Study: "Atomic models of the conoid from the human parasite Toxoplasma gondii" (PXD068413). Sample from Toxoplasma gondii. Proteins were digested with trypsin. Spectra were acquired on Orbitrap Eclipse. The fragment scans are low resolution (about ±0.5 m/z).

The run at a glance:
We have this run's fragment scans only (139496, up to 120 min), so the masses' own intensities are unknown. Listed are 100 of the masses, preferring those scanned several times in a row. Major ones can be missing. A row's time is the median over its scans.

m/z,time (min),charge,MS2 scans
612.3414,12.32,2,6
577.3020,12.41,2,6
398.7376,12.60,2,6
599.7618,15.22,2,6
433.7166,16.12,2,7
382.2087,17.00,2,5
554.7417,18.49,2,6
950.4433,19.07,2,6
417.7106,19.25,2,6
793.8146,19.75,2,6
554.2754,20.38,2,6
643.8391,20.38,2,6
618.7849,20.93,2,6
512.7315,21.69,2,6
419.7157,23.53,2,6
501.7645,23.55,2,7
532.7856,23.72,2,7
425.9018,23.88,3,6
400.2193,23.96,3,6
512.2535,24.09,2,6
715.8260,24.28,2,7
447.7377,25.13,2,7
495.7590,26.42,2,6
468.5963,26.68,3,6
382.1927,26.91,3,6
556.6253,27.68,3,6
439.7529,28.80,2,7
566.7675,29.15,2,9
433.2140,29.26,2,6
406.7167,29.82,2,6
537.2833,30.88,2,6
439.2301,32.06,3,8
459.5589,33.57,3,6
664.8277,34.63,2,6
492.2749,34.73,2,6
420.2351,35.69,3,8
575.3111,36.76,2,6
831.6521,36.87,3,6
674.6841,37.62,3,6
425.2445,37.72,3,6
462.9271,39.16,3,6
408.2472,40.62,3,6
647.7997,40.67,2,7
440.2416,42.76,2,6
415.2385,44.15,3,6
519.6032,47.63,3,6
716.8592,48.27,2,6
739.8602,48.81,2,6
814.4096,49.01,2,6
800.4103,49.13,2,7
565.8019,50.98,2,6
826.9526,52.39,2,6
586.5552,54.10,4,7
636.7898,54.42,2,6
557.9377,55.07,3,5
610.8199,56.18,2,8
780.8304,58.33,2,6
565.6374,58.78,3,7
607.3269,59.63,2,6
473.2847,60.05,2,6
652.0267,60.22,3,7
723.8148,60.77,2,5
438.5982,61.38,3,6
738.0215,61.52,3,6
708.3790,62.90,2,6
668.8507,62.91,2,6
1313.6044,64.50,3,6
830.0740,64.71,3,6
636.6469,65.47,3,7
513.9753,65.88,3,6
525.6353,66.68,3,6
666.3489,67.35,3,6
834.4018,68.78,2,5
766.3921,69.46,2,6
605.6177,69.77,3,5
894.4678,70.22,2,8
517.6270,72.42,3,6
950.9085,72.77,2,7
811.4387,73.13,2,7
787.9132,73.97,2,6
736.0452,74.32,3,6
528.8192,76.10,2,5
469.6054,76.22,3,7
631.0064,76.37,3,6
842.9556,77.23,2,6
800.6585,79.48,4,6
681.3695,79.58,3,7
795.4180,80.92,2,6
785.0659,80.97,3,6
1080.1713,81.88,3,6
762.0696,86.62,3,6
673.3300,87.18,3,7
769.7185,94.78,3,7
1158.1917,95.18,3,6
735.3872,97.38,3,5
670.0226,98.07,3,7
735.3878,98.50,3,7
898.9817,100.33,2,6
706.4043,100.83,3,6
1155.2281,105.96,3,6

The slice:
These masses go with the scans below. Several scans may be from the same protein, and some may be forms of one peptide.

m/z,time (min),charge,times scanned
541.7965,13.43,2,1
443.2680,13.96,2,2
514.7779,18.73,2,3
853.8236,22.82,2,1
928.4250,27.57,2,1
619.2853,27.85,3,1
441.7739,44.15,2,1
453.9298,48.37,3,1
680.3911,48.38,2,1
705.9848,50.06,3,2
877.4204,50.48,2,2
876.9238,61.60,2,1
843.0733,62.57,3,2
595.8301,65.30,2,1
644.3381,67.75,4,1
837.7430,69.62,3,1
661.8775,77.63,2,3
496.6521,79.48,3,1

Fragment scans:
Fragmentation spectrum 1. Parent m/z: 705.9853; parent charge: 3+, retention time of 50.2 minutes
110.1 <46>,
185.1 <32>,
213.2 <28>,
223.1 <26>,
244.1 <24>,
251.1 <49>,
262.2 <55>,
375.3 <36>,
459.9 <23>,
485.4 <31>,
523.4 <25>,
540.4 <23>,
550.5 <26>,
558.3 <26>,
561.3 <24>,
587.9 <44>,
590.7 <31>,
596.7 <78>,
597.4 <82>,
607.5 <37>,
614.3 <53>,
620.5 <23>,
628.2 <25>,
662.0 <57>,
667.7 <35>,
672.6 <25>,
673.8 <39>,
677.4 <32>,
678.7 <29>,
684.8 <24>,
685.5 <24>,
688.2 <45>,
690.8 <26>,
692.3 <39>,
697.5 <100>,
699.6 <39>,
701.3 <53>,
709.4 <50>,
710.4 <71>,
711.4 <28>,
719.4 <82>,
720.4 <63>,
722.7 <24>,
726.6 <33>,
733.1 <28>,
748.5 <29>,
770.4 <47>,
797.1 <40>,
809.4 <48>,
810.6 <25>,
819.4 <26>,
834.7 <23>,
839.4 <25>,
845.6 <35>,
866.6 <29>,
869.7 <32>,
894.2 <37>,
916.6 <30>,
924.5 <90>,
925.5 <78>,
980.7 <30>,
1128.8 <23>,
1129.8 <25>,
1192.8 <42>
ID: HLAEDSGVDPDNM(+15.99)GTWISR [0.99]
Source protein: Apicomplexan specific, related protein (TGME49_219500, S8FZF3)
Peak identities:
- 262.2: y2
- 375.3: y3
- 561.3: y4
- 719.4: y6
- 866.6: y7
- 980.7: y8
- 1192.8: y10
- 596.7: y10 2+
- 251.1: b2
- 710.4: b7
- 809.4: b8
- 924.5: b9
- 699.6: b13 2+
- 692.3: b7-H2O
- 110.1: imm H
- 711.4: b7 isotope
- 810.6: b8 isotope

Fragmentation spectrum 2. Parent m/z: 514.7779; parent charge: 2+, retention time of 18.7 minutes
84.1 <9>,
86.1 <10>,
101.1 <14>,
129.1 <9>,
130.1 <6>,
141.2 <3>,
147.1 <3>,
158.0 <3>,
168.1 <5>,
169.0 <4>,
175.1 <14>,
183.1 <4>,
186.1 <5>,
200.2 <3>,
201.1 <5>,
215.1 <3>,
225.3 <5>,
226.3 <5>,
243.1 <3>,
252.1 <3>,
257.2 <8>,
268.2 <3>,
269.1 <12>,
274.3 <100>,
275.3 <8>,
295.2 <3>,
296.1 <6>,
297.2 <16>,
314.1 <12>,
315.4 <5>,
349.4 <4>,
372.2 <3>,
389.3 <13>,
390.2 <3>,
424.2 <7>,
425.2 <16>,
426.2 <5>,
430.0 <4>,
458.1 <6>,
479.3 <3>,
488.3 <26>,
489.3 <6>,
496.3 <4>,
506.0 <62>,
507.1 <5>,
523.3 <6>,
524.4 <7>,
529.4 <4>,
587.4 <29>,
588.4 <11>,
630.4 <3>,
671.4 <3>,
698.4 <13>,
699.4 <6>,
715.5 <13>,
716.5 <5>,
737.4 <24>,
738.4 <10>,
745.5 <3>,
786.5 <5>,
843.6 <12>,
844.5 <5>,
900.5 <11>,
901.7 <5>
ID: QGGAQVVDVR [0.99]
Source protein: Apicomplexan specific, related protein (TGME49_219500, S8FZF3)
Peak identities:
- 175.1: y1
- 274.3: y2
- 389.3: y3
- 488.3: y4
- 587.4: y5
- 715.5: y6
- 786.5: y7
- 843.6: y8
- 900.5: y9
- 186.1: b2
- 243.1: b3
- 314.1: b4
- 257.2: y2-NH3
- 372.2: y3-NH3
- 698.4: y6-NH3
- 168.1: b2-H2O
- 225.3: b3-H2O
- 226.3: b3-NH3
- 296.1: b4-H2O
- 297.2: b4-NH3
- 424.2: b5-H2O
- 425.2: b5-NH3
- 523.3: b6-H2O
- 524.4: b6-NH3
- 737.4: b8-H2O
- 101.1: a1
- 215.1: a3
- 506.0: precursor-H2O 2+
- 390.2: y3 isotope
- 426.2: b5-NH3 isotope
- 489.3: y4 isotope
- 588.4: y5 isotope
- 699.4: y6-NH3 isotope
- 716.5: y6 isotope
- 844.5: y8 isotope
- 901.7: y9 isotope

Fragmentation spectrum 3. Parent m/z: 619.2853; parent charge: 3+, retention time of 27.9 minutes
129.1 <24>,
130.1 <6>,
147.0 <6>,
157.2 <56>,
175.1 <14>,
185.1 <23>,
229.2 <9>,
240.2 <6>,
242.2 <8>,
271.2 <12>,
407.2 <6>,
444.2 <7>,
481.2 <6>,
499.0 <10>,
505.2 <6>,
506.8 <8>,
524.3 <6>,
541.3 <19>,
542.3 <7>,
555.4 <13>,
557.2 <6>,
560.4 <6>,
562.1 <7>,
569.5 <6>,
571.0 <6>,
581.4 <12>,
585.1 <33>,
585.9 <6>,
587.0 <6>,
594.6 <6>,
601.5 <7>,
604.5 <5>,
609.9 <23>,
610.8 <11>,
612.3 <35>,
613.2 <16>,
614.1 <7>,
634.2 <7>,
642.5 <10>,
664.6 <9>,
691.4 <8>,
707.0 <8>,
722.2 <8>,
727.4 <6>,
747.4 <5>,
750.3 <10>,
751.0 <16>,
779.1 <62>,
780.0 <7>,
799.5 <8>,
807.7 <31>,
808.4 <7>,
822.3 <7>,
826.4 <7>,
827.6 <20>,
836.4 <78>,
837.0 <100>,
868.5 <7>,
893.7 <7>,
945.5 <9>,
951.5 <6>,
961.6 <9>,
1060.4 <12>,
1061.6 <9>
ID: ALDGSEDARDVDAPPGDR [0.99]
Source protein: Apicomplexan specific, related protein (TGME49_219500, S8FZF3)
Peak identities:
- 175.1: y1
- 541.3: y5
- 271.2: y5 2+
- 612.3: y6
- 727.4: y7
- 826.4: y8
- 585.1: y11 2+
- 642.5: y12 2+
- 750.3: y14 2+
- 779.1: y15 2+
- 836.4: y16 2+
- 185.1: b2
- 524.3: y5-NH3
- 808.4: y8-H2O
- 555.4: b6-H2O
- 157.2: a2
- 542.3: y5 isotope
- 613.2: y6 isotope

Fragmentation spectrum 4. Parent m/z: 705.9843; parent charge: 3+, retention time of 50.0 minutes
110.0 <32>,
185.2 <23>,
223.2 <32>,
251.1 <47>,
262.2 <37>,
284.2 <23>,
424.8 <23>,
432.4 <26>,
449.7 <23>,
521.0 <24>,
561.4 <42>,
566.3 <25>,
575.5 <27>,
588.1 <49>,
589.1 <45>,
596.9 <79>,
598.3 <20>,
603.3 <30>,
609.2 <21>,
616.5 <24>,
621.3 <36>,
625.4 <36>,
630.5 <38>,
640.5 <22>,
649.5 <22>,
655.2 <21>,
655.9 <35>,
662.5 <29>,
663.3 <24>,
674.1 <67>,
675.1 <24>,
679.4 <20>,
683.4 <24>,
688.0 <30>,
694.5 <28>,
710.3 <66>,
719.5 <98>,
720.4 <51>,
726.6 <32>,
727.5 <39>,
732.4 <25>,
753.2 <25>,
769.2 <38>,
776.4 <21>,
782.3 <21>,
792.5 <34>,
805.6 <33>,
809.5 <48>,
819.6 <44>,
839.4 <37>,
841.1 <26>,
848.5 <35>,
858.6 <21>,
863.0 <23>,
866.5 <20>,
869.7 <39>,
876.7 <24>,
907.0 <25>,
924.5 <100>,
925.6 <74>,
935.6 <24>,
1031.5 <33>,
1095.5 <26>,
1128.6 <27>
Same precursor as scan 1 and at about the same time. Shared peaks include scan 1's b7, b8, b9, y2, y4, y6, y7 and y10 2+.
ID: HLAEDSGVDPDNM(+15.99)GTWISR [0.99]
Source protein: Apicomplexan specific, related protein (TGME49_219500, S8FZF3)
Peak identities:
- 262.2: y2
- 561.4: y4
- 662.5: y5
- 719.5: y6
- 866.5: y7
- 1095.5: y9
- 596.9: y10 2+
- 732.4: y13 2+
- 566.3: b5
- 710.3: b7
- 809.5: b8
- 924.5: b9
- 223.2: a2
- 720.4: y6 isotope
- 925.6: b9 isotope

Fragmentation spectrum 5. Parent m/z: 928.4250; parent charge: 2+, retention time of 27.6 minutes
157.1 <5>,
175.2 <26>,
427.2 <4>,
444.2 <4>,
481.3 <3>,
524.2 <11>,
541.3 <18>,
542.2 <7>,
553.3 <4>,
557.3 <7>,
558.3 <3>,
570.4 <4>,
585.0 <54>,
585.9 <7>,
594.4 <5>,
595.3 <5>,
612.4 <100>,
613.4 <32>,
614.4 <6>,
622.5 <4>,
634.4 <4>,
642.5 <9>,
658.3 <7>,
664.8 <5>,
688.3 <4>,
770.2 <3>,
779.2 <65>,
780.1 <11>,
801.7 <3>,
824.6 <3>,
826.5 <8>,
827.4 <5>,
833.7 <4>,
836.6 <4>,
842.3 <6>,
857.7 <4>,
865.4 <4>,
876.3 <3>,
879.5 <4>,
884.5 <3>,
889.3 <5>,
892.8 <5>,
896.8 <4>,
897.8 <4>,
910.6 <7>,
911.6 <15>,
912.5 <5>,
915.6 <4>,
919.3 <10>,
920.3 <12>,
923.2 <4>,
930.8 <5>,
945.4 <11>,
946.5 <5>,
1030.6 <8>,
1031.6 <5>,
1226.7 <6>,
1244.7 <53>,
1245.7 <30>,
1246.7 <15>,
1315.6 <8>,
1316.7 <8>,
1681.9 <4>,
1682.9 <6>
The same neutral mass as scan 3, in a different charge state and at about the same time. Recurring here: that scan's y1, y5, y6, y8, y11 2+, y12 2+, y15 2+ and y16 2+.
ID: ALDGSEDARDVDAPPGDR [0.99]
Source protein: Apicomplexan specific, related protein (TGME49_219500, S8FZF3)
Peak identities:
- 175.2: y1
- 541.3: y5
- 612.4: y6
- 826.5: y8
- 585.0: y11 2+
- 642.5: y12 2+
- 779.2: y15 2+
- 836.6: y16 2+
- 688.3: b7
- 915.6: b9
- 1030.6: b10
- 1244.7: b12
- 1315.6: b13
- 658.3: b13 2+
- 1681.9: b17
- 524.2: y5-NH3
- 594.4: y6-H2O
- 595.3: y6-NH3
- 1226.7: b12-H2O
- 919.3: precursor-H2O 2+
- 920.3: precursor-NH3 2+
- 542.2: y5 isotope
- 613.4: y6 isotope
- 827.4: y8 isotope
- 1031.6: b10 isotope
- 1245.7: b12 isotope
- 1316.7: b13 isotope

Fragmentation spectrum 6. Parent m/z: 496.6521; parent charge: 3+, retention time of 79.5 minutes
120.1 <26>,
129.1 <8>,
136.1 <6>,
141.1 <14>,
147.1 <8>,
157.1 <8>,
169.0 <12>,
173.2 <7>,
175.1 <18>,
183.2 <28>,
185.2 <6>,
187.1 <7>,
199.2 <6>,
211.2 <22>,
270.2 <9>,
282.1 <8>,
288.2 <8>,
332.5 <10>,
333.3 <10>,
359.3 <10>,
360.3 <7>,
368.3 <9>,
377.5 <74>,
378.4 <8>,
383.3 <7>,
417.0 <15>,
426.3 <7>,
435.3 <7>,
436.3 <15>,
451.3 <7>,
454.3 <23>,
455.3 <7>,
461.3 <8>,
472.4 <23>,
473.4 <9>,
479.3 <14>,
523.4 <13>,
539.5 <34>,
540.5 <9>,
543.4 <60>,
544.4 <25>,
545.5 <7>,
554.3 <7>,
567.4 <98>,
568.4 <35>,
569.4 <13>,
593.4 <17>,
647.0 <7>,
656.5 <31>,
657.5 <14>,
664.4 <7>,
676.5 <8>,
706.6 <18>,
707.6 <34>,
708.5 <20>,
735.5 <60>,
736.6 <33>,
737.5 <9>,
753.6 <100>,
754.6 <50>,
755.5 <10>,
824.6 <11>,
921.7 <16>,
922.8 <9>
ID: RVPTLPAPLALALR [0.99]
Source protein: Uncharacterized protein (TGME49_297830, S8FEG9)
Peak identities:
- 175.1: y1
- 288.2: y2
- 359.3: y3
- 472.4: y4
- 543.4: y5
- 656.5: y6
- 753.6: y7
- 377.5: y7 2+
- 824.6: y8
- 921.7: y9
- 461.3: y9 2+
- 454.3: b4
- 567.4: b5
- 664.4: b6
- 735.5: b7
- 368.3: b7 2+
- 417.0: b8 2+
- 157.1: y1-H2O
- 270.2: y2-H2O
- 436.3: b4-H2O
- 129.1: a1
- 426.3: a4
- 544.4: y5 isotope
- 736.6: b7 isotope
- 754.6: y7 isotope
- 922.8: y9 isotope

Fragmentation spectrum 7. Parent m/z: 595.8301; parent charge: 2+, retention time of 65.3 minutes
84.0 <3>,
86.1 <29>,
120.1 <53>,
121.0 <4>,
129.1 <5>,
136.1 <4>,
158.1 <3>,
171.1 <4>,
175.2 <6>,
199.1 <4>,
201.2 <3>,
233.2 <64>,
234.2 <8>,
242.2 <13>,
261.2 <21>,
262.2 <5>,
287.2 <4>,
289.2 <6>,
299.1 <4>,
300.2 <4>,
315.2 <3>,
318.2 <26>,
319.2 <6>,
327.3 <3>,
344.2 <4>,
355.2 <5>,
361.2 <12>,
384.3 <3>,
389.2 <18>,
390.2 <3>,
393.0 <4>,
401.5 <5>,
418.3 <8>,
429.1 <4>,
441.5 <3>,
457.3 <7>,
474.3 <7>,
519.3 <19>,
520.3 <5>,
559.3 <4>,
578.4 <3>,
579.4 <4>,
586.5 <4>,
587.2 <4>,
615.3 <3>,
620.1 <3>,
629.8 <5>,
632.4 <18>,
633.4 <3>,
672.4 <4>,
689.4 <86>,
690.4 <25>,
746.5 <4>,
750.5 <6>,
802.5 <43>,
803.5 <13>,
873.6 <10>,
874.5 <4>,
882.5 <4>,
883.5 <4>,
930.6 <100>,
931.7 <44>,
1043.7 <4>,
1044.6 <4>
ID: FLGALGLTEGGR [0.99]
Source protein: Apicomplexan specific, related protein (TGME49_219500, S8FZF3)
Peak identities:
- 175.2: y1
- 289.2: y3
- 418.3: y4
- 519.3: y5
- 632.4: y6
- 689.4: y7
- 802.5: y8
- 873.6: y9
- 930.6: y10
- 1043.7: y11
- 261.2: b2
- 318.2: b3
- 389.2: b4
- 559.3: b6
- 158.1: y1-NH3
- 615.3: y6-NH3
- 233.2: a2
- 361.2: a4
- 474.3: a5
- 86.1: imm L/I
- 390.2: b4 isotope
- 520.3: y5 isotope
- 633.4: y6 isotope
- 690.4: y7 isotope
- 803.5: y8 isotope
- 931.7: y10 isotope

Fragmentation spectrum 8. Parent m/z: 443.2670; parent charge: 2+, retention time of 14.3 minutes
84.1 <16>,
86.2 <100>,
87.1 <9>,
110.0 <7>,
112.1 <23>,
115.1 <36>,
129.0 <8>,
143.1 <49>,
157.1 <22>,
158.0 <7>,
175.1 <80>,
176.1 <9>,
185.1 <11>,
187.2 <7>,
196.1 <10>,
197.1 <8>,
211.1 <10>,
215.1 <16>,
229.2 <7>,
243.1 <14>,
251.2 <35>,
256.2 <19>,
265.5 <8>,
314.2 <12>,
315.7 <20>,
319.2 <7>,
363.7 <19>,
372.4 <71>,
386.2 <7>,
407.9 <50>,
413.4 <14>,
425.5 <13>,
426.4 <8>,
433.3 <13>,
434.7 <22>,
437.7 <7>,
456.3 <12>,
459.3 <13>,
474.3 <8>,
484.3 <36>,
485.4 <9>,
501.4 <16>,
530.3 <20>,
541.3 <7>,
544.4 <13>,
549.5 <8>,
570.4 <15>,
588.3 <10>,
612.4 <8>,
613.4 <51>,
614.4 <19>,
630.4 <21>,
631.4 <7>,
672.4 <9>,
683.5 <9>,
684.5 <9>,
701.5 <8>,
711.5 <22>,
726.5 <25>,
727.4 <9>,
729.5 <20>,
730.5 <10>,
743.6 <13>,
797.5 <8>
ID: AALEAVRR [0.99]
Source protein: Apicomplexan specific, related protein (TGME49_219500, S8FZF3)
Peak identities:
- 175.1: y1
- 501.4: y4
- 251.2: y4 2+
- 630.4: y5
- 743.6: y6
- 372.4: y6 2+
- 407.9: y7 2+
- 143.1: b2
- 256.2: b3
- 456.3: b5
- 711.5: b7
- 157.1: y1-H2O
- 314.2: y2-NH3
- 484.3: y4-NH3
- 612.4: y5-H2O
- 726.5: y6-NH3
- 797.5: y7-NH3
- 115.1: a2
- 86.2: imm L/I
- 485.4: y4-NH3 isotope
- 631.4: y5 isotope
- 727.4: y6-NH3 isotope

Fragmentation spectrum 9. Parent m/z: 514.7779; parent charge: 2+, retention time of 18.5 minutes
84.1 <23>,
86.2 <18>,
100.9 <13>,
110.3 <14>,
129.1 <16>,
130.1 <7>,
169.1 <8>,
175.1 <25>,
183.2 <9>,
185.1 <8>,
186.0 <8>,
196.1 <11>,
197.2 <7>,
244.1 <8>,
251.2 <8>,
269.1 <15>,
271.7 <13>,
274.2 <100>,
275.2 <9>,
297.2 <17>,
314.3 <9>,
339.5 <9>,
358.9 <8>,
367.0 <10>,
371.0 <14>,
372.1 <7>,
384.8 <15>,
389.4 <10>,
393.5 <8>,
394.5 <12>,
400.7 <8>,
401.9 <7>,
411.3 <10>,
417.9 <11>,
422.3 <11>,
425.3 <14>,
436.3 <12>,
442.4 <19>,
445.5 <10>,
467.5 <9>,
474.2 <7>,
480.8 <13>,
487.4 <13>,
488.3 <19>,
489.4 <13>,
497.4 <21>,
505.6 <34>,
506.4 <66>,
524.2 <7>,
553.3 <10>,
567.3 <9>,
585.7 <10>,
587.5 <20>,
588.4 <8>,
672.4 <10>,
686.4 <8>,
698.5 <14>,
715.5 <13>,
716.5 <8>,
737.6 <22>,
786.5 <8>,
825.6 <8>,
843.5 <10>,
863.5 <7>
The same precursor as scan 2 and at about the same time. The peaks in common include that scan's y1, y2, y3, y4, y5, y6, y7 and y8.
ID: QGGAQVVDVR [0.99]
Source protein: Apicomplexan specific, related protein (TGME49_219500, S8FZF3)
Peak identities:
- 175.1: y1
- 274.2: y2
- 389.4: y3
- 488.3: y4
- 587.5: y5
- 715.5: y6
- 786.5: y7
- 843.5: y8
- 422.3: y8 2+
- 186.0: b2
- 314.3: b4
- 442.4: b5
- 698.5: y6-NH3
- 825.6: y8-H2O
- 169.1: b2-NH3
- 297.2: b4-NH3
- 425.3: b5-NH3
- 524.2: b6-NH3
- 505.6: precursor-H2O 2+
- 588.4: y5 isotope
- 716.5: y6 isotope

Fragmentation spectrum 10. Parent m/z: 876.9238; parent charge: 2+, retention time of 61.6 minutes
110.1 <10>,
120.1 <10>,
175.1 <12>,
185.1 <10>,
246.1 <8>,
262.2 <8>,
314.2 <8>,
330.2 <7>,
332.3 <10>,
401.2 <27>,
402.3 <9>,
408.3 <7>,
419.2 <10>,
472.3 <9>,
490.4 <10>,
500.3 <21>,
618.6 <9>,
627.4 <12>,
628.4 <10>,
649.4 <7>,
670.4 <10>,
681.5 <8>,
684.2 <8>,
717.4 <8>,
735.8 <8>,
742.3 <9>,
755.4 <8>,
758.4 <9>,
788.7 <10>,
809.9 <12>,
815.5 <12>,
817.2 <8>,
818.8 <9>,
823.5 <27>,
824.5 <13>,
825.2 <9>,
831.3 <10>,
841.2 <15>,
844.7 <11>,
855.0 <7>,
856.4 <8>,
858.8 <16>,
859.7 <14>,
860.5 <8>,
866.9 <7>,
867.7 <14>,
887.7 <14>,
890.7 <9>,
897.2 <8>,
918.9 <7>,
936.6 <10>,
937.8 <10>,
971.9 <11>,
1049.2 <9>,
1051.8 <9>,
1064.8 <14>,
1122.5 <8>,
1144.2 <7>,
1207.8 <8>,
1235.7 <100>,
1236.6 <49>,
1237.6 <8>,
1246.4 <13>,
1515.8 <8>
ID: SPFSVPSSSAASALSDSR [0.90]
Source protein: Uncharacterized protein (TGME49_297830, S8FEG9)
Peak identities:
- 175.1: y1
- 262.2: y2
- 1235.7: y13
- 618.6: y13 2+
- 185.1: b2
- 332.3: b3
- 419.2: b4
- 717.4: y7-H2O
- 314.2: b3-H2O
- 401.2: b4-H2O
- 500.3: b5-H2O
- 684.2: b7-H2O
- 490.4: a5
- 120.1: imm F
- 402.3: b4-H2O isotope
- 1236.6: y13 isotope

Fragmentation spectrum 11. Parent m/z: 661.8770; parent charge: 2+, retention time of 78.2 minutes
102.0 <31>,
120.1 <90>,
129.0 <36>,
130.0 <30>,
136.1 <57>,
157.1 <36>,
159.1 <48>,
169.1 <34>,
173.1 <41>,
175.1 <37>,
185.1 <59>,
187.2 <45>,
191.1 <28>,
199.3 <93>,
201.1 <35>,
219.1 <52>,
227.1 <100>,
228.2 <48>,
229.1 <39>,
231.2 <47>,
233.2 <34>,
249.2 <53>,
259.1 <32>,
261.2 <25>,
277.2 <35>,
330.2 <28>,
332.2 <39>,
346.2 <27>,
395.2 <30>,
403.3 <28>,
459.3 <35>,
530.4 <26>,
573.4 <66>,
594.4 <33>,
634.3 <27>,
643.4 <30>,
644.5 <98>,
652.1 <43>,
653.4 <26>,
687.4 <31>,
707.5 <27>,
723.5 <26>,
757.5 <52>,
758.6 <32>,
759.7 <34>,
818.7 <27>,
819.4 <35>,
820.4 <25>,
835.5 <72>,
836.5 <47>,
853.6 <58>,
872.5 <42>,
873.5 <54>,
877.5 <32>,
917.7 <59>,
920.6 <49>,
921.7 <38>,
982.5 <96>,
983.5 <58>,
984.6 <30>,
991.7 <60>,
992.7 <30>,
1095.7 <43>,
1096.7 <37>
ID: FALAYLAGAQGLK [0.99]
Source protein: Apicomplexan specific, related protein (TGME49_219500, S8FZF3)
Peak identities:
- 573.4: y6
- 644.5: y7
- 757.5: y8
- 920.6: y9
- 991.7: y10
- 219.1: b2
- 332.2: b3
- 403.3: b4
- 191.1: a2
- 136.1: imm Y
- 758.6: y8 isotope
- 992.7: y10 isotope

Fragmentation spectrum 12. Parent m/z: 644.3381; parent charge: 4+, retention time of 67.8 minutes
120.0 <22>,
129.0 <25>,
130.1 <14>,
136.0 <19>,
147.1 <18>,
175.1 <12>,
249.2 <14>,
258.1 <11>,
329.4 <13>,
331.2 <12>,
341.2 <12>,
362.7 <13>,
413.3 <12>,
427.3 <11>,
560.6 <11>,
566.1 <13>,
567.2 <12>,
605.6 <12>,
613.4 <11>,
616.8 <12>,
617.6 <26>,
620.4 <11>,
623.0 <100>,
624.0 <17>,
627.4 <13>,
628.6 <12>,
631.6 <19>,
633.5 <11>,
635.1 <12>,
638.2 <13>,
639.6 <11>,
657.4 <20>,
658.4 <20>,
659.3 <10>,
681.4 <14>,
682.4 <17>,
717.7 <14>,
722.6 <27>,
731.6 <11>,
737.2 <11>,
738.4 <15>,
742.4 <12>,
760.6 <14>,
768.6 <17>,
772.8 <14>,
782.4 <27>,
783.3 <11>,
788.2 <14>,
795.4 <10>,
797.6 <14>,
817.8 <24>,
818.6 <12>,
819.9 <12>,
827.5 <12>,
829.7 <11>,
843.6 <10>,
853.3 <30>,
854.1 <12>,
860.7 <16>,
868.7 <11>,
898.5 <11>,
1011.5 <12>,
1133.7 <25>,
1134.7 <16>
ID: SSGHSGTQQAAETAKPLQFFLLQK [0.90]
Source protein: Uncharacterized protein (TGME49_297830, S8FEG9)
Peak identities:
- 795.4: y6
- 1133.7: y9
- 717.7: y12 2+
- 175.1: b2
- 742.4: b8
- 657.4: b14 2+
- 258.1: y2-NH3
- 147.1: y1 or a2
- 853.3: y15 2+ or b9-NH3
- 120.0: imm F
- 1134.7: y9 isotope

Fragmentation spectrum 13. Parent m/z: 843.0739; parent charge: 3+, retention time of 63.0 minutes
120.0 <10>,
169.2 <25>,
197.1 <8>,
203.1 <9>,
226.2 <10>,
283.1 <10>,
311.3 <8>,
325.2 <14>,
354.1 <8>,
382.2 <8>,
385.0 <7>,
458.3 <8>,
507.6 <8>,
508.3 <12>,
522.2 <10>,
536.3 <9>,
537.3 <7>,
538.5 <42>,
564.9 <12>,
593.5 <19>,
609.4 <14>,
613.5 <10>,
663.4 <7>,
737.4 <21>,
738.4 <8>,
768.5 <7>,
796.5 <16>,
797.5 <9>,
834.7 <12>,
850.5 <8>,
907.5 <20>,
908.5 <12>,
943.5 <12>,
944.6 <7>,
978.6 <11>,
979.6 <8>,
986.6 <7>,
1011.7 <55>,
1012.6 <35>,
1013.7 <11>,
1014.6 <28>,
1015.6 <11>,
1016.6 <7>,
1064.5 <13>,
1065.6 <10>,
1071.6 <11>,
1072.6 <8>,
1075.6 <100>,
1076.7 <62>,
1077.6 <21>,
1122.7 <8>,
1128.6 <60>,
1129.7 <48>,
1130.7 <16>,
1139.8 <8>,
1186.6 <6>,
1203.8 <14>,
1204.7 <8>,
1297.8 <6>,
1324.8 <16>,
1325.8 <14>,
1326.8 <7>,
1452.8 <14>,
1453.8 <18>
ID: SRYEM(+15.99)IFAGGPVQPAGLQSAM(+15.99)ER [0.99]
Source protein: Apicomplexan specific, related protein (TGME49_219500, S8FZF3)
Peak identities:
- 609.4: y5
- 737.4: y6
- 850.5: y7
- 907.5: y8
- 978.6: y9
- 1075.6: y10
- 538.5: y10 2+
- 1203.8: y11
- 536.3: b4
- 796.5: b6
- 943.5: b7
- 1014.6: b8
- 1071.6: b9
- 1128.6: b10
- 564.9: b10 2+
- 613.5: b11 2+
- 1324.8: b12
- 1452.8: b13
- 1186.6: y11-NH3
- 593.5: y11-H2O 2+
- 768.5: a6
- 986.6: a8
- 226.2: b2-H2O or y3 2+
- 120.0: imm F
- 738.4: y6 isotope
- 797.5: b6 isotope
- 908.5: y8 isotope
- 944.6: b7 isotope
- 979.6: y9 isotope
- 1015.6: b8 isotope
- 1072.6: b9 isotope
- 1076.7: y10 isotope
- 1129.7: b10 isotope
- 1204.7: y11 isotope
- 1325.8: b12 isotope

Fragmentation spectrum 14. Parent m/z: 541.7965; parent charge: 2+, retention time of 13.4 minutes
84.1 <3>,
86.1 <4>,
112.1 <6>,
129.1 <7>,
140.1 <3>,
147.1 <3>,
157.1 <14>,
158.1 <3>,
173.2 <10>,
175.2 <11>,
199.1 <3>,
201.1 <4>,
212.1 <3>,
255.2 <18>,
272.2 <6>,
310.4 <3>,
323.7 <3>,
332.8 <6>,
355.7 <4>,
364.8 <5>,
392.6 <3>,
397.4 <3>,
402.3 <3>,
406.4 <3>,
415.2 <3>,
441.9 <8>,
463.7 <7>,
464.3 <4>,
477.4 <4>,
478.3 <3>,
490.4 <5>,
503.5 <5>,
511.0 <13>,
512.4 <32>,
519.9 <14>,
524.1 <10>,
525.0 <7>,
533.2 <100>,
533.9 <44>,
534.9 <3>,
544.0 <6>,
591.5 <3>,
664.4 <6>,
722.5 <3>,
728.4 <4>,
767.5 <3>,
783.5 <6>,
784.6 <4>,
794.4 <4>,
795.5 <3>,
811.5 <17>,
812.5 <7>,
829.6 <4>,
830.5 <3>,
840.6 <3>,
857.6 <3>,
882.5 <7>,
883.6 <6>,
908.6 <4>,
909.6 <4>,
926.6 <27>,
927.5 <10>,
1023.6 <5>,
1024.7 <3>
ID: RPTHTAFPR [0.99]
Source protein: Apicomplexan specific, related protein (TGME49_219500, S8FZF3)
Peak identities:
- 175.2: y1
- 272.2: y2
- 490.4: y4
- 591.5: y5
- 728.4: y6
- 829.6: y7
- 926.6: y8
- 664.4: b6
- 811.5: b7
- 157.1: y1-H2O
- 255.2: y2-NH3
- 402.3: y3-NH3
- 794.4: b7-NH3
- 129.1: a1
- 533.2: precursor-H2O 2+
- 830.5: y7 isotope
- 927.5: y8 isotope

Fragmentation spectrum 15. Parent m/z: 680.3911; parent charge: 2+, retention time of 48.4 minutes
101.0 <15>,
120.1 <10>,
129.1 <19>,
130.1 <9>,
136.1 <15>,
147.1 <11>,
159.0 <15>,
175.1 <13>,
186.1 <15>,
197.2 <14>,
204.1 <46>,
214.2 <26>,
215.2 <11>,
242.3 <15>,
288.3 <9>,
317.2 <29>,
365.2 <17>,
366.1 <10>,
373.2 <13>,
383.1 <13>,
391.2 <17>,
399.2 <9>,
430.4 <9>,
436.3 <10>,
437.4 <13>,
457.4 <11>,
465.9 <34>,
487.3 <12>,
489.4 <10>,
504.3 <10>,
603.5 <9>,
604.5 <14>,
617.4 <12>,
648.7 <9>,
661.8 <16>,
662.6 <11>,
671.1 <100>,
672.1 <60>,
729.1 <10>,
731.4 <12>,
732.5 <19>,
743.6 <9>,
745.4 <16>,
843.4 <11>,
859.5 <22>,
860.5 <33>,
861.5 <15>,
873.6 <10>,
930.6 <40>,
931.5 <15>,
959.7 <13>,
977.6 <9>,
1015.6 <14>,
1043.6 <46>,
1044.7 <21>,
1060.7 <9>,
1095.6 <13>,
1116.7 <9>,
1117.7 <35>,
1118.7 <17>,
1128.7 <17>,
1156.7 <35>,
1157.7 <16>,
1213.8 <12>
ID: RLEAFQQGLLGK [0.99]
Source protein: Apicomplexan specific, related protein (TGME49_219500, S8FZF3)
Peak identities:
- 147.1: y1
- 204.1: y2
- 317.2: y3
- 430.4: y4
- 487.3: y5
- 399.2: b3
- 617.4: b5
- 745.4: b6
- 873.6: b7
- 930.6: b8
- 465.9: b8 2+
- 1043.6: b9
- 1156.7: b10
- 1213.8: b11
- 186.1: y2-H2O
- 242.3: a2
- 1015.6: a9
- 1128.7: a10
- 129.1: a1 or y1-H2O
- 671.1: precursor-H2O 2+
- 120.1: imm F
- 931.5: b8 isotope
- 1044.7: b9 isotope
- 1157.7: b10 isotope

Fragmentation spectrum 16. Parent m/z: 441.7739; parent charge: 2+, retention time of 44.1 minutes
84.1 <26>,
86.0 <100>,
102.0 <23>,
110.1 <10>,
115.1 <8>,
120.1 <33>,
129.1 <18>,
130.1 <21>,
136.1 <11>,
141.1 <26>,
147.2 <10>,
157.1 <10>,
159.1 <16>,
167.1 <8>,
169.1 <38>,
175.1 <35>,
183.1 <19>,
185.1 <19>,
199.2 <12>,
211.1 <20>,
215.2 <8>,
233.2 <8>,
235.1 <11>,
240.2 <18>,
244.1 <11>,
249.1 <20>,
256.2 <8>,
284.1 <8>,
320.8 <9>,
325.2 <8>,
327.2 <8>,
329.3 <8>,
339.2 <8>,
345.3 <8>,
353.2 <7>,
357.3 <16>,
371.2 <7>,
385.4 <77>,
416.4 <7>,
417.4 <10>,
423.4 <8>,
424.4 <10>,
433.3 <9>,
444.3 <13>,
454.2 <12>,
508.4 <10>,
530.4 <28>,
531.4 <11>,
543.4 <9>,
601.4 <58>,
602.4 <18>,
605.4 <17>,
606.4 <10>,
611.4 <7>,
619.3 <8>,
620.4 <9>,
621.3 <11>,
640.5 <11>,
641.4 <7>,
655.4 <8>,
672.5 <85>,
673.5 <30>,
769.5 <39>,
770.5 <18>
ID: LPAALLER [0.95]
Source protein: Uncharacterized protein (TGME49_297830, S8FEG9)
Peak identities:
- 175.1: y1
- 417.4: y3
- 530.4: y4
- 601.4: y5
- 672.5: y6
- 769.5: y7
- 385.4: y7 2+
- 211.1: b2
- 353.2: b4
- 655.4: y6-NH3
- 183.1: a2
- 531.4: y4 isotope
- 602.4: y5 isotope
- 673.5: y6 isotope
- 770.5: y7 isotope

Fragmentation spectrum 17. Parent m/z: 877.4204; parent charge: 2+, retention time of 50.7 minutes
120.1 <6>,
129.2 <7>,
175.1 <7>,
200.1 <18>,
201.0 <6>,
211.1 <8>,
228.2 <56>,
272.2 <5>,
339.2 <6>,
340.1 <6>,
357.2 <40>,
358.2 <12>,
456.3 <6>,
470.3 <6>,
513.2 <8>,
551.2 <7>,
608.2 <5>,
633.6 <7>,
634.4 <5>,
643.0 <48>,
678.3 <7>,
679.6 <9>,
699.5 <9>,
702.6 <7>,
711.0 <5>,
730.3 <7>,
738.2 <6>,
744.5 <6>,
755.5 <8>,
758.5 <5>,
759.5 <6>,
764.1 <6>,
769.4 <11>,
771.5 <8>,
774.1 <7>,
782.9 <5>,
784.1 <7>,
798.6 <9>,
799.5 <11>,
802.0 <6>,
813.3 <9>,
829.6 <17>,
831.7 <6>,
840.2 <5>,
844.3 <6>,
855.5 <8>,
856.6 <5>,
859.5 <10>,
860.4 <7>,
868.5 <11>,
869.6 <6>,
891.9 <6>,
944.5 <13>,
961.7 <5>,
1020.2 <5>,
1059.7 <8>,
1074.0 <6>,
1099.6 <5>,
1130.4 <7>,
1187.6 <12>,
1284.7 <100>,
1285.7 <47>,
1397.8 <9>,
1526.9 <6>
ID: NLELPGADDSTQGPSPR [0.99]
Source protein: Uncharacterized protein (TGME49_297830, S8FEG9)
Peak identities:
- 175.1: y1
- 272.2: y2
- 456.3: y4
- 513.2: y5
- 829.6: y8
- 944.5: y9
- 1059.7: y10
- 1187.6: y12
- 1284.7: y13
- 643.0: y13 2+
- 1397.8: y14
- 699.5: y14 2+
- 1526.9: y15
- 764.1: y15 2+
- 228.2: b2
- 357.2: b3
- 470.3: b4
- 211.1: b2-NH3
- 339.2: b3-H2O
- 340.1: b3-NH3
- 678.3: b7-NH3
- 200.1: a2
- 868.5: precursor-H2O 2+
- 358.2: b3 isotope
- 1285.7: y13 isotope

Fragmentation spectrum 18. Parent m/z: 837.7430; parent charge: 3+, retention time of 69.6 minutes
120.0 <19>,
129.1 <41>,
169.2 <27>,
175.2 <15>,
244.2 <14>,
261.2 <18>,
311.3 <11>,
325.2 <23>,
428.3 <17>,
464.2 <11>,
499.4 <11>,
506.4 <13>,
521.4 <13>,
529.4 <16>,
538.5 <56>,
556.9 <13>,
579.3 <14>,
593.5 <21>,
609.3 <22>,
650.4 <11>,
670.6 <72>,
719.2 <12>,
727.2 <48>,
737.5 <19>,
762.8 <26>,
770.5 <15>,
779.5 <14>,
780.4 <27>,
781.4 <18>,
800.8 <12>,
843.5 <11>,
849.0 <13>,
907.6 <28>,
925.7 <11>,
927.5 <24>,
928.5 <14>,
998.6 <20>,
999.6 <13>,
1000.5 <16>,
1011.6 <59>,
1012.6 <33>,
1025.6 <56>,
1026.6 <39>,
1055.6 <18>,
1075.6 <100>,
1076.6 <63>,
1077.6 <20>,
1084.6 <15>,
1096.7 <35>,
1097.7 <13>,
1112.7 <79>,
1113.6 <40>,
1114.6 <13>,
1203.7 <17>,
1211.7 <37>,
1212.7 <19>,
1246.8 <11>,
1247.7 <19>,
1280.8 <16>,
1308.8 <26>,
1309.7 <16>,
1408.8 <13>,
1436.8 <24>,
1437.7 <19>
Relative to scan 13, the neutral mass is about 15.99 Da lighter. Shared peaks include scan 13's y5, y6, y8, y10, y10 2+ and y11. Moved by the same mass: that scan's b6 to 780.4, b7 to 927.5, b8 to 998.6, b9 to 1055.6, b10 to 1112.7.
ID: SRYEMIFAGGPVQPAGLQSAM(+15.99)ER [0.99]
Source protein: Apicomplexan specific, related protein (TGME49_219500, S8FZF3)
Peak identities:
- 175.2: y1
- 609.3: y5
- 737.5: y6
- 907.6: y8
- 1075.6: y10
- 538.5: y10 2+
- 1203.7: y11
- 244.2: b2
- 780.4: b6
- 927.5: b7
- 998.6: b8
- 1055.6: b9
- 1112.7: b10
- 556.9: b10 2+
- 1308.8: b12
- 1436.8: b13
- 719.2: b13 2+
- 593.5: y11-H2O 2+
- 650.4: b5-NH3
- 1084.6: a10
- 928.5: b7 isotope
- 999.6: b8 isotope
- 1076.6: y10 isotope
- 1113.6: b10 isotope
- 1309.7: b12 isotope
- 1437.7: b13 isotope

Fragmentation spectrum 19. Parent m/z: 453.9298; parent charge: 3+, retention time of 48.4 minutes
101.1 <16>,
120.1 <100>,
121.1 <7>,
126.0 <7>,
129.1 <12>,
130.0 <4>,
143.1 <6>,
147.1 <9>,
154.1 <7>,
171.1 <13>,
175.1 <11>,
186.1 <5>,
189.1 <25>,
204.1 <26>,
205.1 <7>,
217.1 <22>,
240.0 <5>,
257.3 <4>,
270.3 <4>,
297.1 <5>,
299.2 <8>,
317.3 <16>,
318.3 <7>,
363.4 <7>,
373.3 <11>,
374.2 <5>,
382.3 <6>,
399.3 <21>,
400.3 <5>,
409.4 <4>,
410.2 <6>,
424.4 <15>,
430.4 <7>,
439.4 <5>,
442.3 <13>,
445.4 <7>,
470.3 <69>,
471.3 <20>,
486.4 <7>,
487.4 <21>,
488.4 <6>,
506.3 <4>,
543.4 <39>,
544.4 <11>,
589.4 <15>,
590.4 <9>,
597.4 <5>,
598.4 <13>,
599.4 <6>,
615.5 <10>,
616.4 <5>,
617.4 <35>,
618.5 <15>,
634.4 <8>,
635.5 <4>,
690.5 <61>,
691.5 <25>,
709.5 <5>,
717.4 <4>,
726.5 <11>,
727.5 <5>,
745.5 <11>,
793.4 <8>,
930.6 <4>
The same neutral mass as scan 15, in a different charge state and at about the same time. The peaks in common include that scan's b5, b6, b8, y1, y2, y3, y4 and y5.
ID: RLEAFQQGLLGK [0.99]
Source protein: Apicomplexan specific, related protein (TGME49_219500, S8FZF3)
Peak identities:
- 147.1: y1
- 204.1: y2
- 317.3: y3
- 430.4: y4
- 487.4: y5
- 615.5: y6
- 270.3: b2
- 399.3: b3
- 470.3: b4
- 617.4: b5
- 745.5: b6
- 373.3: b6 2+
- 930.6: b8
- 186.1: y2-H2O
- 382.3: b3-NH3
- 442.3: a4
- 589.4: a5
- 129.1: a1 or y1-H2O
- 598.4: y6-NH3 or b11-H2O 2+
- 120.1: imm F
- 400.3: b3 isotope
- 471.3: b4 isotope
- 488.4: y5 isotope
- 616.4: y6 isotope
- 618.5: b5 isotope

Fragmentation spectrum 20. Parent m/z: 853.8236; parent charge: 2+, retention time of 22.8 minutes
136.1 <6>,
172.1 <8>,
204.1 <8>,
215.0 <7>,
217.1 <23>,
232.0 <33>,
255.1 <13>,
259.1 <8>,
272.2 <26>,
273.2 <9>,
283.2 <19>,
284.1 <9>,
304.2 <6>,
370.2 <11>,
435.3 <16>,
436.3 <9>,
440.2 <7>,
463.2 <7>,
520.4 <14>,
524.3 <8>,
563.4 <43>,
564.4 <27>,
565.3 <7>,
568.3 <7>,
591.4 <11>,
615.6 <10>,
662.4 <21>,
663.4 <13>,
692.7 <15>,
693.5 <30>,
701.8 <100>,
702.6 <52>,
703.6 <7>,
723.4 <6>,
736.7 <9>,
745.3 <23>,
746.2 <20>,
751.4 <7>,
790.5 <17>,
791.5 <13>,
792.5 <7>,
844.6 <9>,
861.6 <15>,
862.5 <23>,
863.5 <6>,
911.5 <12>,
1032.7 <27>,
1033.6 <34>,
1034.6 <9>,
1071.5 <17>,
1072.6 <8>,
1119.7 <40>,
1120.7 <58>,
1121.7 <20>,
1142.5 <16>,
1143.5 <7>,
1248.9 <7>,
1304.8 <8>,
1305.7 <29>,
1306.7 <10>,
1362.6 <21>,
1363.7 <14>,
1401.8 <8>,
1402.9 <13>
ID: AC(+57.02)IGYAC(+57.02)C(+57.02)C(+57.02)AGNSDK [0.99]
Source protein: Apicomplexan specific, related protein (TGME49_219500, S8FZF3)
Peak identities:
- 463.2: y4
- 520.4: y5
- 591.4: y6
- 751.4: y7
- 911.5: y8
- 1071.5: y9
- 1142.5: y10
- 1305.7: y11
- 1362.6: y12
- 232.0: b2
- 565.3: b5
- 204.1: a2
- 136.1: imm Y
- 1072.6: y9 isotope
- 1143.5: y10 isotope
- 1306.7: y11 isotope
- 1363.7: y12 isotope

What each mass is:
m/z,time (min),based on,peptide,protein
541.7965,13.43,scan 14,RPTHTAFPR,"Apicomplexan specific, related protein (S8FZF3)"
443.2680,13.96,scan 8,AALEAVRR,"Apicomplexan specific, related protein (S8FZF3)"
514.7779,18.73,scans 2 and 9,QGGAQVVDVR,"Apicomplexan specific, related protein (S8FZF3)"
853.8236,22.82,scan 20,AC(+57.02)IGYAC(+57.02)C(+57.02)C(+57.02)AGNSDK,"Apicomplexan specific, related protein (S8FZF3)"
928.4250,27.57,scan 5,ALDGSEDARDVDAPPGDR,"Apicomplexan specific, related protein (S8FZF3)"
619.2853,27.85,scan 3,ALDGSEDARDVDAPPGDR,"Apicomplexan specific, related protein (S8FZF3)"
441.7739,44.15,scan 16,LPAALLER,Uncharacterized protein (S8FEG9)
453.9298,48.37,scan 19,RLEAFQQGLLGK,"Apicomplexan specific, related protein (S8FZF3)"
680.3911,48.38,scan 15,RLEAFQQGLLGK,"Apicomplexan specific, related protein (S8FZF3)"
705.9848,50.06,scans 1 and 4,HLAEDSGVDPDNM(+15.99)GTWISR,"Apicomplexan specific, related protein (S8FZF3)"
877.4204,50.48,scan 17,NLELPGADDSTQGPSPR,Uncharacterized protein (S8FEG9)
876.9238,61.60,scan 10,SPFSVPSSSAASALSDSR,Uncharacterized protein (S8FEG9)
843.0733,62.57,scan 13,SRYEM(+15.99)IFAGGPVQPAGLQSAM(+15.99)ER,"Apicomplexan specific, related protein (S8FZF3)"
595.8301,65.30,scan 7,FLGALGLTEGGR,"Apicomplexan specific, related protein (S8FZF3)"
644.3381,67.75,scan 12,SSGHSGTQQAAETAKPLQFFLLQK,Uncharacterized protein (S8FEG9)
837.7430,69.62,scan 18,SRYEMIFAGGPVQPAGLQSAM(+15.99)ER,"Apicomplexan specific, related protein (S8FZF3)"
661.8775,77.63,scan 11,FALAYLAGAQGLK,"Apicomplexan specific, related protein (S8FZF3)"
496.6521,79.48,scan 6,RVPTLPAPLALALR,Uncharacterized protein (S8FEG9)

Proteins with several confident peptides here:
- Scans 1, 2, 3, 4, 5, 7, 8, 9, 11, 13, 14, 15, 18, 19 and 20: 10 peptides of Apicomplexan specific, related protein (TGME49_219500, S8FZF3). These scans cover residues 201-213, 224-238, 290-307, 319-337, 442-463, 484-491, 522-533, 536-544 and 564-586 of its 628 residues.
- Scans 6, 10, 12, 16 and 17: 5 peptides of Uncharacterized protein (TGME49_297830, S8FEG9). These scans cover residues 99-116, 410-426, 577-590, 788-811 and 1194-1201 of its 1297 residues.